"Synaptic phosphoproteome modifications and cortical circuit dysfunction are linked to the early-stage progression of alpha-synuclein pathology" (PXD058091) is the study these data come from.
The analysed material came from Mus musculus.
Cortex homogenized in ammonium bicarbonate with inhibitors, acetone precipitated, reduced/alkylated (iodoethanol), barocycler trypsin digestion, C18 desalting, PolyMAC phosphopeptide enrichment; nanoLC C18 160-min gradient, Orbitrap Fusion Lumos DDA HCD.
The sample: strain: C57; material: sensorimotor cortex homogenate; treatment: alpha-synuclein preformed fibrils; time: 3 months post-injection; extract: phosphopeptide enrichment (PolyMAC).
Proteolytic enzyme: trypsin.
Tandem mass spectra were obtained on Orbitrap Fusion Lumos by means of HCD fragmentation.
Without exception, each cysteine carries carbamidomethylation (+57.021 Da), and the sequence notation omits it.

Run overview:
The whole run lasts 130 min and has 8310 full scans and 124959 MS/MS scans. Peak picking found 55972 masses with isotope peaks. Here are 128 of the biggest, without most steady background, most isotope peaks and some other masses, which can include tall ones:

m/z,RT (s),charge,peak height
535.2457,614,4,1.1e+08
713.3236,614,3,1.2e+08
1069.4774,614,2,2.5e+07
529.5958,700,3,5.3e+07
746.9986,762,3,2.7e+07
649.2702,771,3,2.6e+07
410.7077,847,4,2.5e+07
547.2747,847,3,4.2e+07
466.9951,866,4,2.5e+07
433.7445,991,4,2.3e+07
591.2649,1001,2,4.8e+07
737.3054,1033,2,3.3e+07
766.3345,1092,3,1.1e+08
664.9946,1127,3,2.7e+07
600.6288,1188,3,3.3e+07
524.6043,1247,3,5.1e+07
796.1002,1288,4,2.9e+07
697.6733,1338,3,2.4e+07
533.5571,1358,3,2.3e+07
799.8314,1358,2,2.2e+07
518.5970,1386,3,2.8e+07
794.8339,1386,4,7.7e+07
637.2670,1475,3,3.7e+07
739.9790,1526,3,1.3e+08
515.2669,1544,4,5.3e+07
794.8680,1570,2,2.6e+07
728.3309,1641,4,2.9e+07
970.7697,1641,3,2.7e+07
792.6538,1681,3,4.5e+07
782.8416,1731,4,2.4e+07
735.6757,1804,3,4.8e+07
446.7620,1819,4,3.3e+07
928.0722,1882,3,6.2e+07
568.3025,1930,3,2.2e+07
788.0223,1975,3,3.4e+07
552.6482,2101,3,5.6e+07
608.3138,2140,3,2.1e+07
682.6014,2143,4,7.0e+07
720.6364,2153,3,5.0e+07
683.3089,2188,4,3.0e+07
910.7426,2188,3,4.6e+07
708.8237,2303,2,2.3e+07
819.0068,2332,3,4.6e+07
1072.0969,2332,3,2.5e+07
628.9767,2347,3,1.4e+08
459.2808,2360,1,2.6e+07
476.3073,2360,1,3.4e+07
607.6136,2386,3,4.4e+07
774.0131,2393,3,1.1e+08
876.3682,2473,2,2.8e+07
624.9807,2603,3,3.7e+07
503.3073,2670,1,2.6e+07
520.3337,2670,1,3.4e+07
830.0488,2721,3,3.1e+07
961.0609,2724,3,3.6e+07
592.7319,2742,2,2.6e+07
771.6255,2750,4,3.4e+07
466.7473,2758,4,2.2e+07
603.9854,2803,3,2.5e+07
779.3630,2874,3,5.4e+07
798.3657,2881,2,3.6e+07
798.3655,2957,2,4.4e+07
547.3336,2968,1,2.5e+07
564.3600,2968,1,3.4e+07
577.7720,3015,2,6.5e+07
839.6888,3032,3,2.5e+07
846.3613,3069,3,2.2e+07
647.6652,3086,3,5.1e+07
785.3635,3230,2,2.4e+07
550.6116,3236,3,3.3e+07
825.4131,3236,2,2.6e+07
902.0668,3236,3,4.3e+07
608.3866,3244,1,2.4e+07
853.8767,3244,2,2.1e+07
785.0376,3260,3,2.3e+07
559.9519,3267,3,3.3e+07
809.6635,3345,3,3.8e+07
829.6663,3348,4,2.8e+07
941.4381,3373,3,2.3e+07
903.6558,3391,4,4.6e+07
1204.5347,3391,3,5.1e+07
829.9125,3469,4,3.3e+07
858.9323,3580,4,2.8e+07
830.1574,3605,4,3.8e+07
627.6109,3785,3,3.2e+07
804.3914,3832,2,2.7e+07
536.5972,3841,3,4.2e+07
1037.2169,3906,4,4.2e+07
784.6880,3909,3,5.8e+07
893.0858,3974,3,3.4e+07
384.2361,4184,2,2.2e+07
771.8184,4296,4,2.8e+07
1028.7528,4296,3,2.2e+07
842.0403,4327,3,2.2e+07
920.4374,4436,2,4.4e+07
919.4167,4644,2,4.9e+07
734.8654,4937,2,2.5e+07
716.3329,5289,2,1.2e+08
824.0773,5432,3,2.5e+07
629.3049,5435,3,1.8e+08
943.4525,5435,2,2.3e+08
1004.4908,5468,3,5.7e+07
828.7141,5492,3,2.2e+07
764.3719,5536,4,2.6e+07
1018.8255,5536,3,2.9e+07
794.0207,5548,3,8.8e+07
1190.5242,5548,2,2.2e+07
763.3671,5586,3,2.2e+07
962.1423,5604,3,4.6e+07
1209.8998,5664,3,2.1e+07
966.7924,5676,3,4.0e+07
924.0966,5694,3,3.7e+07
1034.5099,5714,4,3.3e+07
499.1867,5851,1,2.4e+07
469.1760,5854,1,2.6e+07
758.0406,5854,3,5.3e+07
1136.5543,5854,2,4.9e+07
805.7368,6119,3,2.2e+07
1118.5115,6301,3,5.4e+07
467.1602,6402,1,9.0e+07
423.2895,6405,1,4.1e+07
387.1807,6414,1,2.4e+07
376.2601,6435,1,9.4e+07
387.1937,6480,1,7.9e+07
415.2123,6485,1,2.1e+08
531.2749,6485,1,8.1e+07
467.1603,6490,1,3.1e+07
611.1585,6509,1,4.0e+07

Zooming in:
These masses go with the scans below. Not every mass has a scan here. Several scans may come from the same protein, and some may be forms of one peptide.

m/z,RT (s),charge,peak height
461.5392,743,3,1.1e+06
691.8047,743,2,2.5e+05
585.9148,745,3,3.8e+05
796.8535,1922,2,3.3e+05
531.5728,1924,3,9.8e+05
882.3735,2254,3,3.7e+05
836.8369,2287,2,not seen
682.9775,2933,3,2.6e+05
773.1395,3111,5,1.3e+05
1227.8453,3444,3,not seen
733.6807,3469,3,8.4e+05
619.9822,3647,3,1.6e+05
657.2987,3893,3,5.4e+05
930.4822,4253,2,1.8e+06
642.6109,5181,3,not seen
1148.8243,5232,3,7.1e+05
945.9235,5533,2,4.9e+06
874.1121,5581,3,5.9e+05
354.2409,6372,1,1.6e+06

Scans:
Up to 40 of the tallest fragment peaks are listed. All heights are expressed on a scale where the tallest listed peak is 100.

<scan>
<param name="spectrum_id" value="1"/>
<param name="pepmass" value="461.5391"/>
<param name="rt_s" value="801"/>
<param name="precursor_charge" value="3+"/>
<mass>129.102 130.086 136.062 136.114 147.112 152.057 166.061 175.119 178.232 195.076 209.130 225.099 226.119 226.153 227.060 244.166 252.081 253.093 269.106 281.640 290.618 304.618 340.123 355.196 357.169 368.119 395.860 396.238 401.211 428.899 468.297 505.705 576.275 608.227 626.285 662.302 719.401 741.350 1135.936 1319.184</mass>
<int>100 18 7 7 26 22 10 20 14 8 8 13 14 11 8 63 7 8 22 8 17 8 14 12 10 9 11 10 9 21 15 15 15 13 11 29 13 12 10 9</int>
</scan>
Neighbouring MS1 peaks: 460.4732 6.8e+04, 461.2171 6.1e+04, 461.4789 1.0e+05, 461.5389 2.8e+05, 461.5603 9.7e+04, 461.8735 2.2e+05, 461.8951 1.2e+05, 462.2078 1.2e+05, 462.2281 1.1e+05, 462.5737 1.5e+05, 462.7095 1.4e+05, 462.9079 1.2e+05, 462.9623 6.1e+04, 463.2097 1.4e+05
Putative peptide: MHDSHLSSDEPK
Estimated probability: 99%
Other possibilities: nothing close
Interpreted peaks: 129.102 y1-H2O | 130.086 y1-NH3 | 147.112 y1 | 244.166 y2 | 269.106 b2 | 304.618 b5^2+ | 355.196 y3-H2O | 505.705 b9^2+ | 608.227 b5 | 626.285 y11^2+ | 662.302 y6

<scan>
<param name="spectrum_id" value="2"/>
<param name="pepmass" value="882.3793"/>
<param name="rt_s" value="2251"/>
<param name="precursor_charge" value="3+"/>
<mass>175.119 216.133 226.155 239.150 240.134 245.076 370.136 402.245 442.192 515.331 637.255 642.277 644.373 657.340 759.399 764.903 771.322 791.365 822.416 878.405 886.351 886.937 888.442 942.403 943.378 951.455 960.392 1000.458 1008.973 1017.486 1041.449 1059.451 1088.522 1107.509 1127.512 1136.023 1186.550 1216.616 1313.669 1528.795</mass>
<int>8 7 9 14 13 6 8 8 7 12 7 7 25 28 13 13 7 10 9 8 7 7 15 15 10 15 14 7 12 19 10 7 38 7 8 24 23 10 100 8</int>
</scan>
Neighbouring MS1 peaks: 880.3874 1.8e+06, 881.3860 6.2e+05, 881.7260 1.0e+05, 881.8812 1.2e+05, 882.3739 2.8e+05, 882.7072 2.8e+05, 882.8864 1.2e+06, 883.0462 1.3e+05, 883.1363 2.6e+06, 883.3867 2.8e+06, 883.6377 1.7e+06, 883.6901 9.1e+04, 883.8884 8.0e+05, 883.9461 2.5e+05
Putative peptide: S(+79.97)LNPQKSGEEEDSGSAAQLGMCNR
Estimated probability: 30%
Other possibilities: SLNPQKSGEEEDS(+79.97)GSAAQLGMCNR (prob. 15%); SLNPQKS(+79.97)GEEEDSGSAAQLGMCNR (prob. 10%); none of these (prob. 45%)
The site of the modification is ambiguous.
Interpreted peaks (first sequence): 175.119 y1 | 637.255 y5 | 878.405 y7 | 1107.509 y10

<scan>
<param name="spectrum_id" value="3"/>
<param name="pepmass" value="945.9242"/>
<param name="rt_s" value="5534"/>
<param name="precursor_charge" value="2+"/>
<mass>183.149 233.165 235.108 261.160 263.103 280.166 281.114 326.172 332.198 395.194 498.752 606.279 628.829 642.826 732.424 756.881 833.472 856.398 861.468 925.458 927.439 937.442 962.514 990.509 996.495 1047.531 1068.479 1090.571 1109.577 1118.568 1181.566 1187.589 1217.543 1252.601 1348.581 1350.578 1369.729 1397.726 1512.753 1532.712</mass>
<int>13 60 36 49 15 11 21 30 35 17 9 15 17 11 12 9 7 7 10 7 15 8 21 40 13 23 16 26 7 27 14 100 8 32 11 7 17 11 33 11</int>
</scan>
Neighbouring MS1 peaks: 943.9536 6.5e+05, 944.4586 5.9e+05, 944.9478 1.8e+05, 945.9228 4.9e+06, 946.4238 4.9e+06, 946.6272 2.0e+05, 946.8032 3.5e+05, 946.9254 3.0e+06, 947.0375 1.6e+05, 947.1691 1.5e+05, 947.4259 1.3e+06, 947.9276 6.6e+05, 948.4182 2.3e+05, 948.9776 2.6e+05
Putative peptide: FLALMREEGAS(+79.97)PLDFD
Estimated probability: 99%
Other possibilities: nothing close
Interpreted peaks: 233.165 a2 | 261.160 b2 | 263.103 y2-H2O | 281.114 y2 | 326.172 PLD internal | 332.198 b3 | 606.279 y5 | 642.826 b12-H3PO4^2+ | 732.424 b6 | 756.881 b14-H3PO4^2+ | 833.472 a7 | 861.468 b7 | 962.514 a8 | 990.509 b8 | 1047.531 b9 | 1090.571 a10 | 1118.568 b10 | 1187.589 b11-H3PO4 | 1217.543 y11-H3PO4 | 1348.581 y12-H3PO4 | 1397.726 b13-H3PO4 | 1512.753 b14-H3PO4 | 1532.712 y14-H3PO4

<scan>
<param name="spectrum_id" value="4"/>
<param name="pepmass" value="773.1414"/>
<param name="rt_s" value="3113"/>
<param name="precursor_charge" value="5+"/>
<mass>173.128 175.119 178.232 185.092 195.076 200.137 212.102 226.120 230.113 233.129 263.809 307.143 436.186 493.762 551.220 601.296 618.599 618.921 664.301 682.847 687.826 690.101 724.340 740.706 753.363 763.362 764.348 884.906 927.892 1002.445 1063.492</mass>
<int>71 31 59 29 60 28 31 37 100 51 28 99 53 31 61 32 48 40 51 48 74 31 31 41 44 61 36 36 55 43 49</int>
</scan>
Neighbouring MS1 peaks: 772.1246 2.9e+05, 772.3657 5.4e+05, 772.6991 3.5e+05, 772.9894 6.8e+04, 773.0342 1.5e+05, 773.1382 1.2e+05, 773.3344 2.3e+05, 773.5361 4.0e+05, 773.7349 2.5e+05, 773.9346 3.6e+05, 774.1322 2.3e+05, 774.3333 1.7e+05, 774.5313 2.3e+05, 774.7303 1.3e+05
Putative peptide: TQS(+79.97)IYDDKNHRESNSNQCVYAAHNSVVIDECK
Estimated probability: 35%
Other possibilities: TQSIYDDKNHRES(+79.97)NSNQCVYAAHNSVVIDECK (prob. 20%); TQSIYDDKNHRESNS(+79.97)NQCVYAAHNSVVIDECK (prob. 20%); T(+79.97)QSIYDDKNHRESNSNQCVYAAHNSVVIDECK (prob. 5%); none of these (prob. 20%)
The site of the modification is ambiguous.
Interpreted peaks (first sequence): 212.102 b2-H2O | 230.113 b2 | 307.143 y2 | 436.186 y3 | 551.220 y4 | 664.301 y5 | 753.363 y13^2+ | 763.362 y6 | 1063.492 y9

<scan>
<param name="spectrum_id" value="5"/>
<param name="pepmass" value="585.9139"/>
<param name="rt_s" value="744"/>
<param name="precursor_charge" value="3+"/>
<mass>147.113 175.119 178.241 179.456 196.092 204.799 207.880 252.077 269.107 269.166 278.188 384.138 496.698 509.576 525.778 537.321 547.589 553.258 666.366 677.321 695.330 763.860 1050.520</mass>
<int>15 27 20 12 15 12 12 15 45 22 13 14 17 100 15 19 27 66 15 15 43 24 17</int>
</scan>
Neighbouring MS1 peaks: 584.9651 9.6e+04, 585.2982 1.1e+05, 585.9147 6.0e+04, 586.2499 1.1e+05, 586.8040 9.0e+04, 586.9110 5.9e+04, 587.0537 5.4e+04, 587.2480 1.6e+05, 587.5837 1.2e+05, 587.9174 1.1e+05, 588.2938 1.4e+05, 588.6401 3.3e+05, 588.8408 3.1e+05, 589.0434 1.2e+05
Putative peptide: MHDSHLS(+79.97)SDEPKHR
Estimated probability: 55%
Other possibilities: MHDSHLSS(+79.97)DEPKHR (prob. 35%); MHDS(+79.97)HLSSDEPKHR (prob. 5%)
The site of the modification is ambiguous.
Interpreted peaks (first sequence): 175.119 y1 | 269.107 b2 | 269.166 y4^2+ | 384.138 b3 | 496.698 b9-H3PO4^2+ | 525.778 y9-H3PO4^2+ | 537.321 y4 | 553.258 p-H3PO4^3+ | 666.366 y5 | 695.330 y12-H3PO4^2+ | 763.860 y13-H3PO4^2+ | 1050.520 y9-H3PO4

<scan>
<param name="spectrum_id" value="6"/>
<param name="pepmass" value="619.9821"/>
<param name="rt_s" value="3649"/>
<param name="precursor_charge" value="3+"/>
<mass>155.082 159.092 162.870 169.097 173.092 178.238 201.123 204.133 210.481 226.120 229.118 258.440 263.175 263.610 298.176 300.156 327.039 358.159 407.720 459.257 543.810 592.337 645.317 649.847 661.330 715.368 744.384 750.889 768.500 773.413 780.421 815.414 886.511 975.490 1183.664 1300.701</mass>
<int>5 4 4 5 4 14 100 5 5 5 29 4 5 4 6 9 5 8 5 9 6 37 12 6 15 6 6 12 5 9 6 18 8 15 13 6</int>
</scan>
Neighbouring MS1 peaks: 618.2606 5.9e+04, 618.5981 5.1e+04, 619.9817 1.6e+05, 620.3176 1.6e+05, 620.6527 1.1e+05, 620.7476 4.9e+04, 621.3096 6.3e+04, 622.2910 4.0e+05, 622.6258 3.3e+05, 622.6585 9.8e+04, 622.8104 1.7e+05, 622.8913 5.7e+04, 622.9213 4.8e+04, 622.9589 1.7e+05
Putative peptide: DIEAMDPSILKGEPASGK
Estimated probability: 99%
Other possibilities: nothing close
Interpreted peaks: 169.097 PA internal | 173.092 y4-NH3^2+ | 201.123 a2 | 204.133 y2 | 229.118 b2 | 298.176 PSI internal | 358.159 b3 | 459.257 y5 | 543.810 y11^2+ | 592.337 y12^2+ | 645.317 y7 | 649.847 y13^2+ | 715.368 y14^2+ | 750.889 y15^2+ | 773.413 y8 | 815.414 y16^2+ | 1183.664 y12

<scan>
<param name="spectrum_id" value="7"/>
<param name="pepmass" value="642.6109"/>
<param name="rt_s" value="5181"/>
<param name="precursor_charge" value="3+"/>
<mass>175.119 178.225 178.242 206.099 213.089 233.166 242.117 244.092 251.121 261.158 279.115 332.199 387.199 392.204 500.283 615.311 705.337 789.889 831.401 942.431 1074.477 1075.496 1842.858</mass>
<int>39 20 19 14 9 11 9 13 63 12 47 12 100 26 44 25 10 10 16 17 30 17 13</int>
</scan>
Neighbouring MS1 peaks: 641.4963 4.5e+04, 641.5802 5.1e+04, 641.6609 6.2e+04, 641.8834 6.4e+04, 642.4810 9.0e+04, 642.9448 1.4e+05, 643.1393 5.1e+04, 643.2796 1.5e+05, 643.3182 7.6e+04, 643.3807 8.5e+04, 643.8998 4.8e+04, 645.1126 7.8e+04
Putative peptide: MFLAYQDQS(+79.97)FDIPDR
Estimated probability: 99%
Other possibilities: nothing close
Interpreted peaks: 175.119 y1 | 213.089 PD internal | 233.166 FL-CO internal | 244.092 QD internal | 251.121 a2 | 261.158 FL internal | 279.115 b2 | 332.199 FLA internal | 387.199 y3 | 392.204 b3 | 500.283 y4 | 615.311 y5 | 831.401 y7-H3PO4 | 1074.477 y9-H3PO4

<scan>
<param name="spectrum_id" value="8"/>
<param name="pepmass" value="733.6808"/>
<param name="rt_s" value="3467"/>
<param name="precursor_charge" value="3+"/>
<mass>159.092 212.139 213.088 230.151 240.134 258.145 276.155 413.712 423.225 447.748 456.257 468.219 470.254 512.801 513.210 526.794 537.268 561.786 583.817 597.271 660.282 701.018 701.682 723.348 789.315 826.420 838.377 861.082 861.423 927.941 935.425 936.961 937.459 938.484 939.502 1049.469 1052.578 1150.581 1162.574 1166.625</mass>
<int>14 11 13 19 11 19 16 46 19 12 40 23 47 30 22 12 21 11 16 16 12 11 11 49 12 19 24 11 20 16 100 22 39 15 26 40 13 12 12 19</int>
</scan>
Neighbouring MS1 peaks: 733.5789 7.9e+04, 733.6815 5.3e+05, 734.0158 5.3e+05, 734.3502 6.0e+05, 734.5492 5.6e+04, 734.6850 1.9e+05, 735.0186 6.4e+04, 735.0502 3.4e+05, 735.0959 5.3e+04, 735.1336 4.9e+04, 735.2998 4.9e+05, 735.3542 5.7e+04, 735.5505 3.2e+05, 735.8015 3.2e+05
Putative peptide: TKENRQS(+79.97)IINPDWNFEK
Estimated probability: 90%
Other possibilities: T(+79.97)KENRQSIINPDWNFEK (prob. 5%)
The site of the modification is ambiguous.
Interpreted peaks (first sequence): 159.092 W immonium | 212.139 b2-H2O | 213.088 PD internal | 230.151 b2 | 258.145 y2-H2O | 276.155 y2 | 413.712 b7-H3PO4^2+ | 423.225 y3 | 468.219 y7^2+ | 470.254 b8-H3PO4^2+ | 513.210 NPDW internal | 526.794 b9-H3PO4^2+ | 537.268 y4 | 583.817 b10-H3PO4^2+ | 660.282 PDWNF internal | 701.018 p-H3PO4^3+ | 723.348 y5 | 826.420 b7-H3PO4 | 838.377 y6 | 935.425 y7 | 939.502 b8-H3PO4 | 1049.469 y8 | 1052.578 b9-H3PO4 | 1166.625 b10-H3PO4

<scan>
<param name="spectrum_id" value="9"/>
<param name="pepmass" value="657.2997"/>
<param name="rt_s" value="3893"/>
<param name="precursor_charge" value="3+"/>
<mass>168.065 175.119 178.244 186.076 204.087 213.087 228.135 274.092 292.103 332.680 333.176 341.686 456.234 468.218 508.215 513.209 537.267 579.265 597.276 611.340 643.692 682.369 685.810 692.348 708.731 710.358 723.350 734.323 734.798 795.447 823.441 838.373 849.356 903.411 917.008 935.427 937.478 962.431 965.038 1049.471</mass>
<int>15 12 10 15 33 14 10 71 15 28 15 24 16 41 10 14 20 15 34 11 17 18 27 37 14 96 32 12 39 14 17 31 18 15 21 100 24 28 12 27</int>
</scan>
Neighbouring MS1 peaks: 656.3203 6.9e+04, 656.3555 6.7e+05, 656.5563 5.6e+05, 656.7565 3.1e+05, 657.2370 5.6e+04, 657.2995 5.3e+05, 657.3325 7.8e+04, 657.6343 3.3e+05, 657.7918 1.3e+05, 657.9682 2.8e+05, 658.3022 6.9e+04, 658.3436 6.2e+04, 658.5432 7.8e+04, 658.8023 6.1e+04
Against scan 8, this peptide measures about 229.14 Da lighter. The peaks in common include that scan's y4, y5, y6, y7, y7^2+ and y8.
Putative peptide: ENRQS(+79.97)IINPDWNFEK
Estimated probability: 99%
Other possibilities: nothing close
Interpreted peaks: 213.087 PD internal | 228.135 IN internal | 468.218 y7^2+ | 508.215 S(+79.97)IIN internal | 513.209 NPDW internal | 537.267 y4 | 597.276 b5-H3PO4 | 710.358 b6-H3PO4 | 723.350 y5 | 823.441 b7-H3PO4 | 838.373 y6 | 903.411 b7-H2O | 935.427 y7 | 937.478 b8-H3PO4 | 1049.471 y8

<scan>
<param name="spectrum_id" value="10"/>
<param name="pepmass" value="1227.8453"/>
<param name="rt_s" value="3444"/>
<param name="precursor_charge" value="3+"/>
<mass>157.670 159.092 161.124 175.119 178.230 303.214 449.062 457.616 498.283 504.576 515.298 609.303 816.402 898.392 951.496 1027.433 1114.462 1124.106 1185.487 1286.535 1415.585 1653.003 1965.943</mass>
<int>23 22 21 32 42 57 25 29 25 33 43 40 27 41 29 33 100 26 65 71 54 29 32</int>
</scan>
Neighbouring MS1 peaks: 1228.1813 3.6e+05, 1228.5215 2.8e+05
Putative peptide: TAAKS(+79.97)PDLSNQNSDQANEEWETASESSDFASER
Estimated probability: 60%
Other possibilities: TAAKSPDLS(+79.97)NQNSDQANEEWETASESSDFASER (prob. 10%); T(+79.97)AAKSPDLSNQNSDQANEEWETASESSDFASER (prob. 10%); TAAKSPDLSNQNS(+79.97)DQANEEWETASESSDFASER (prob. 10%)
The site of the modification is ambiguous.
Interpreted peaks (first sequence): 159.092 W immonium | 175.119 y1 | 609.303 y5 | 898.392 y8 | 1027.433 y9 | 1114.462 y10 | 1185.487 y11 | 1286.535 y12 | 1415.585 y13

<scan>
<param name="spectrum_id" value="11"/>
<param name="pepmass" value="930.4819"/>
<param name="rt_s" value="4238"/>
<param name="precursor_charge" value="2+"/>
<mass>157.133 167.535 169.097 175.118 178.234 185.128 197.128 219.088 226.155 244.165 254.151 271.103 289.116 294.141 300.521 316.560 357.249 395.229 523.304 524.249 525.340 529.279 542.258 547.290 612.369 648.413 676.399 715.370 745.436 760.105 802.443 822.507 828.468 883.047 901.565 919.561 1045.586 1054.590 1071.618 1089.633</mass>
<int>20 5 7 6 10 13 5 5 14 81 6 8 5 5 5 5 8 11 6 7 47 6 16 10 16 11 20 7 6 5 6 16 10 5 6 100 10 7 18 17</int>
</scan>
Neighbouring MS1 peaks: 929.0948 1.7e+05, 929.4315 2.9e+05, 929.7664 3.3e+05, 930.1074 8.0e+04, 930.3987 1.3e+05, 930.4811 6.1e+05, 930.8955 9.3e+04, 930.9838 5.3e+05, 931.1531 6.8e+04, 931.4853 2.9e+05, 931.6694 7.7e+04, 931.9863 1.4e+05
Putative peptide: ALSSGGSITS(+79.97)PPLSPALPK
Estimated probability: 75%
Other possibilities: ALSSGGSIT(+79.97)SPPLSPALPK (prob. 10%); none of these (prob. 15%)
The site of the modification is ambiguous.
Interpreted peaks (first sequence): 157.133 a2 | 169.097 PA internal | 185.128 b2 | 226.155 y2-H2O | 244.165 y2 | 254.151 b3-H2O | 289.116 SSGG internal | 357.249 y3 | 395.229 PPLS internal | 525.340 y5 | 542.258 b7-H2O | 612.369 y6 | 822.507 y8 | 919.561 y9 | 1089.633 y11-H3PO4

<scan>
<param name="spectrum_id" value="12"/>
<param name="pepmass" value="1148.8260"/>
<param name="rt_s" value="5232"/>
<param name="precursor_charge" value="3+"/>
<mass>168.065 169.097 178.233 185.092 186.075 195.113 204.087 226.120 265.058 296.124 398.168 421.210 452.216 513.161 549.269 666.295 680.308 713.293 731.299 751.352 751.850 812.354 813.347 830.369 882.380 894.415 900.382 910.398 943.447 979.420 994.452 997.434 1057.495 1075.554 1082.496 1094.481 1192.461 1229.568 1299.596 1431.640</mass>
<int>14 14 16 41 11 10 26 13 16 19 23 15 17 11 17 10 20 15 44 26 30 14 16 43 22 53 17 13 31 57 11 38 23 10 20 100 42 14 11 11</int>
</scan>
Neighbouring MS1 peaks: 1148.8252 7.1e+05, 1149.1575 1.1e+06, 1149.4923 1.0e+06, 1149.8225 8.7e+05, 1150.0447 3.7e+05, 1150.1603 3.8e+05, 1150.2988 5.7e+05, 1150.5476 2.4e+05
Putative peptide: PAGGDFGEVLNSTANATSTMTTEPPPEQMTES(+79.97)P
Estimated probability: 90%
Other possibilities: nothing close
Interpreted peaks: 169.097 b2 | 185.092 y2-H3PO4 | 195.113 PP internal | 226.120 b3 | 265.058 y2-H2O | 398.168 b5 | 421.210 EPPP internal | 452.216 PPEQ internal | 513.161 y4 | 549.269 PPPEQ internal | 680.308 PPPEQM internal | 713.293 b8-H2O | 731.299 b8 | 812.354 b9-H2O | 830.369 b9 | 900.382 y8-H3PO4 | 943.447 b10 | 997.434 y9-H3PO4 | 1057.495 b11 | 1094.481 y10-H3PO4 | 1192.461 y10 | 1299.596 b14-NH3

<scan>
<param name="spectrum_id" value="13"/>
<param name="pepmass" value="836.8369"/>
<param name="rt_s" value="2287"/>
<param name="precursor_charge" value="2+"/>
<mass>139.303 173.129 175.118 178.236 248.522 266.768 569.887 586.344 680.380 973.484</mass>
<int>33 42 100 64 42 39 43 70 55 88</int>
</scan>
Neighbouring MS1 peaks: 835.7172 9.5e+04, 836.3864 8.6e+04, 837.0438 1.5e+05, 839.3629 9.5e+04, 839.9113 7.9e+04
Putative peptide: S(+79.97)ADCSVEEEPWKR
Estimated probability: 55%
Other possibilities: SADCS(+79.97)VEEEPWKR (prob. 30%)
The site of the modification is ambiguous.
Interpreted peaks (first sequence): 175.118 y1 | 586.344 y4 | 973.484 y7

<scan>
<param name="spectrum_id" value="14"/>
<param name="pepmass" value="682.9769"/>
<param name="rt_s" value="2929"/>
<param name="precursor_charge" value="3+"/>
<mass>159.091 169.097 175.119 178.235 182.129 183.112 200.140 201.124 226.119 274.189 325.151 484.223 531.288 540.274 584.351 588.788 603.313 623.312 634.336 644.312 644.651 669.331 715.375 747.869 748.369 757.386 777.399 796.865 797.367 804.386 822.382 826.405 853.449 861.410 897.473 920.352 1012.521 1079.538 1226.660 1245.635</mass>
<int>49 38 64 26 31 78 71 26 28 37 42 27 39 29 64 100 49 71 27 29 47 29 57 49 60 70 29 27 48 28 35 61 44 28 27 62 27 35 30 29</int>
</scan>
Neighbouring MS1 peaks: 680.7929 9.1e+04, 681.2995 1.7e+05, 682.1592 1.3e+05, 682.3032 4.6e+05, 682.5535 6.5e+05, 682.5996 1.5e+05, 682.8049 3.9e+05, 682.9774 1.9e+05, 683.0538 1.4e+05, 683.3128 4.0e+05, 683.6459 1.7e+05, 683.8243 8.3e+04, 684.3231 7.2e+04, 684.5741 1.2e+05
Putative peptide: QVNSTSSPS(+79.97)PEHLLAEDR
Estimated probability: 90%
Other possibilities: nothing close
Interpreted peaks: 175.119 y1 | 200.140 a2 | 325.151 b3-NH3 | 540.274 y9^2+ | 603.313 y5 | 623.312 y11-H3PO4^2+ | 804.386 y15-H3PO4^2+ | 853.449 y7 | 861.410 y16-H3PO4^2+ | 1079.538 y9 | 1245.635 y11-H3PO4

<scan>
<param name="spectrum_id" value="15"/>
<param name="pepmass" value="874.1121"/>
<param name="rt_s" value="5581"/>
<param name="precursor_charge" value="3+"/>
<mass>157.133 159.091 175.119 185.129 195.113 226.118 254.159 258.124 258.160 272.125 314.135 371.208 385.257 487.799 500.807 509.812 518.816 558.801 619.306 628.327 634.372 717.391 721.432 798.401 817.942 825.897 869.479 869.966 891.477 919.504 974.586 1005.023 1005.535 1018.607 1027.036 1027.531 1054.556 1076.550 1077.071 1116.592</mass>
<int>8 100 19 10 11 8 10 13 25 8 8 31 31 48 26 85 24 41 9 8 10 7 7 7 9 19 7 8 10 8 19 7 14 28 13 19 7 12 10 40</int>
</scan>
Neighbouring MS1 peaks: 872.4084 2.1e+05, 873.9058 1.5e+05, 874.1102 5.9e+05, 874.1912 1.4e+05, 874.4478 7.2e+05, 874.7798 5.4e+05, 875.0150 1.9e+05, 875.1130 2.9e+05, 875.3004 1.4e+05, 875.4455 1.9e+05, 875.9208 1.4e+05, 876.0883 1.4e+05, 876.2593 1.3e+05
Putative peptide: LAWVGDVFTTTPTDPRPLTS(+79.97)PLR
Estimated probability: 80%
Other possibilities: LAWVGDVFTTTPTDPRPLT(+79.97)SPLR (prob. 10%)
The site of the modification is ambiguous.
Interpreted peaks (first sequence): 157.133 a2 | 159.091 W immonium | 175.119 y1 | 185.129 b2 | 254.159 PR internal | 258.124 AW internal | 272.125 VGD internal | 314.135 PTD internal | 371.208 b3 | 385.257 y3 | 509.812 y9-H3PO4^2+ | 558.801 y9^2+ | 817.942 y15-H3PO4^2+ | 891.477 y16-H3PO4^2+ | 1027.036 y19-H3PO4^2+ | 1027.531 y19-H3PO4^2+ isotope | 1116.592 y9

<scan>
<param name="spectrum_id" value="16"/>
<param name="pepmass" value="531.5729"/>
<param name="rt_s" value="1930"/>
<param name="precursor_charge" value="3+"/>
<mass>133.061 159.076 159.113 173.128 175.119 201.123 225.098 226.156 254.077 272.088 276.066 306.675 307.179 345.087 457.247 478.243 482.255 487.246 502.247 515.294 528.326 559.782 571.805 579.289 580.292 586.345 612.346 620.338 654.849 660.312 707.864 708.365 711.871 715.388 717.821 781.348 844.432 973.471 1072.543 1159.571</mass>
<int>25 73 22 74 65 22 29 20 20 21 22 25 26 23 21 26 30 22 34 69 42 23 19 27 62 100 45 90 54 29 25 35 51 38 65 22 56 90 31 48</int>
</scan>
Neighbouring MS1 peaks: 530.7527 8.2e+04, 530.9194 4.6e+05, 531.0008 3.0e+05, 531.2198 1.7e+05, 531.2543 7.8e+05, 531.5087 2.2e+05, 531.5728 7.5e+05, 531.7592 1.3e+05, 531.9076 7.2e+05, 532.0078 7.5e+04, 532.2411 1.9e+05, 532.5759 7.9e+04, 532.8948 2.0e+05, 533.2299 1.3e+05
Putative peptide: SADCSVEEEPWKR
Estimated probability: 99%
Other possibilities: nothing close
Interpreted peaks: 159.076 b2 | 175.119 y1 | 276.066 DC internal | 487.246 y7^2+ | 580.292 y9^2+ | 586.345 y4 | 660.312 y10^2+ | 715.388 y5 | 717.821 y11^2+ | 844.432 y6 | 973.471 y7 | 1072.543 y8 | 1159.571 y9

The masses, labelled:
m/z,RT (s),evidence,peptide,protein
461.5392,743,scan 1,MHDSHLSSDEPK,Slc1a2
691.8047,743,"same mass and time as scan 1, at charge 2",MHDSHLSSDEPK,Slc1a2
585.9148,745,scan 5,MHDSHLS(+79.97)SDEPKHR (site uncertain),Slc1a2
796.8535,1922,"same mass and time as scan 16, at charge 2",SADCSVEEEPWKR,Slc1a2
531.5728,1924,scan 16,SADCSVEEEPWKR,Slc1a2
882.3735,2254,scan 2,S(+79.97)LNPQKSGEEEDSGSAAQLGMCNR (only a guess),"Htt, if the peptide is right"
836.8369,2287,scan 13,S(+79.97)ADCSVEEEPWKR (site uncertain),Slc1a2
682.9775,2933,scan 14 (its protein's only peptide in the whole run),QVNSTSSPS(+79.97)PEHLLAEDR,Uprt (rests on one peptide)
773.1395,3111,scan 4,TQS(+79.97)IYDDKNHRESNSNQCVYAAHNSVVIDECK (only a guess),"Slc1a2, if the peptide is right"
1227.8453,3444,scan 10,TAAKS(+79.97)PDLSNQNSDQANEEWETASESSDFASER (site uncertain),Prrc2a
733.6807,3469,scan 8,TKENRQS(+79.97)IINPDWNFEK (site uncertain),Nsf
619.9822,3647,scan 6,DIEAMDPSILKGEPASGK,Nsf
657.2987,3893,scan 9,ENRQS(+79.97)IINPDWNFEK,Nsf
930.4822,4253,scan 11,ALSSGGSITS(+79.97)PPLSPALPK (site uncertain),Gigyf2
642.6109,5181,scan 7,MFLAYQDQS(+79.97)FDIPDR,Lyst
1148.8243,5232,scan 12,PAGGDFGEVLNSTANATSTMTTEPPPEQMTES(+79.97)P,Tpd52 (or a close relative)
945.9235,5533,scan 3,FLALMREEGAS(+79.97)PLDFD,Nsf
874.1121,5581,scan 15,LAWVGDVFTTTPTDPRPLTS(+79.97)PLR (site uncertain),Prrc2a
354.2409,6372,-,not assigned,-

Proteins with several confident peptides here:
- Scans 1, 5, 13 and 16: 3 peptides of Excitatory amino acid transporter 2 (Slc1a2, P43006). These scans cover residues 18-31 and 558-570 of its 572 residues. Scan 4 may belong here too.
- Scans 3, 6, 8 and 9: 4 peptides of Vesicle-fusing ATPase (Nsf, P46460). These scans cover residues 151-168, 201-217 and 729-744 of its 744 residues.
- Scans 10 and 15: 2 peptides of Protein PRRC2A (Prrc2a, Q7TSC1). These scans cover residues 789-811 and 1298-1330 of its 2158 residues.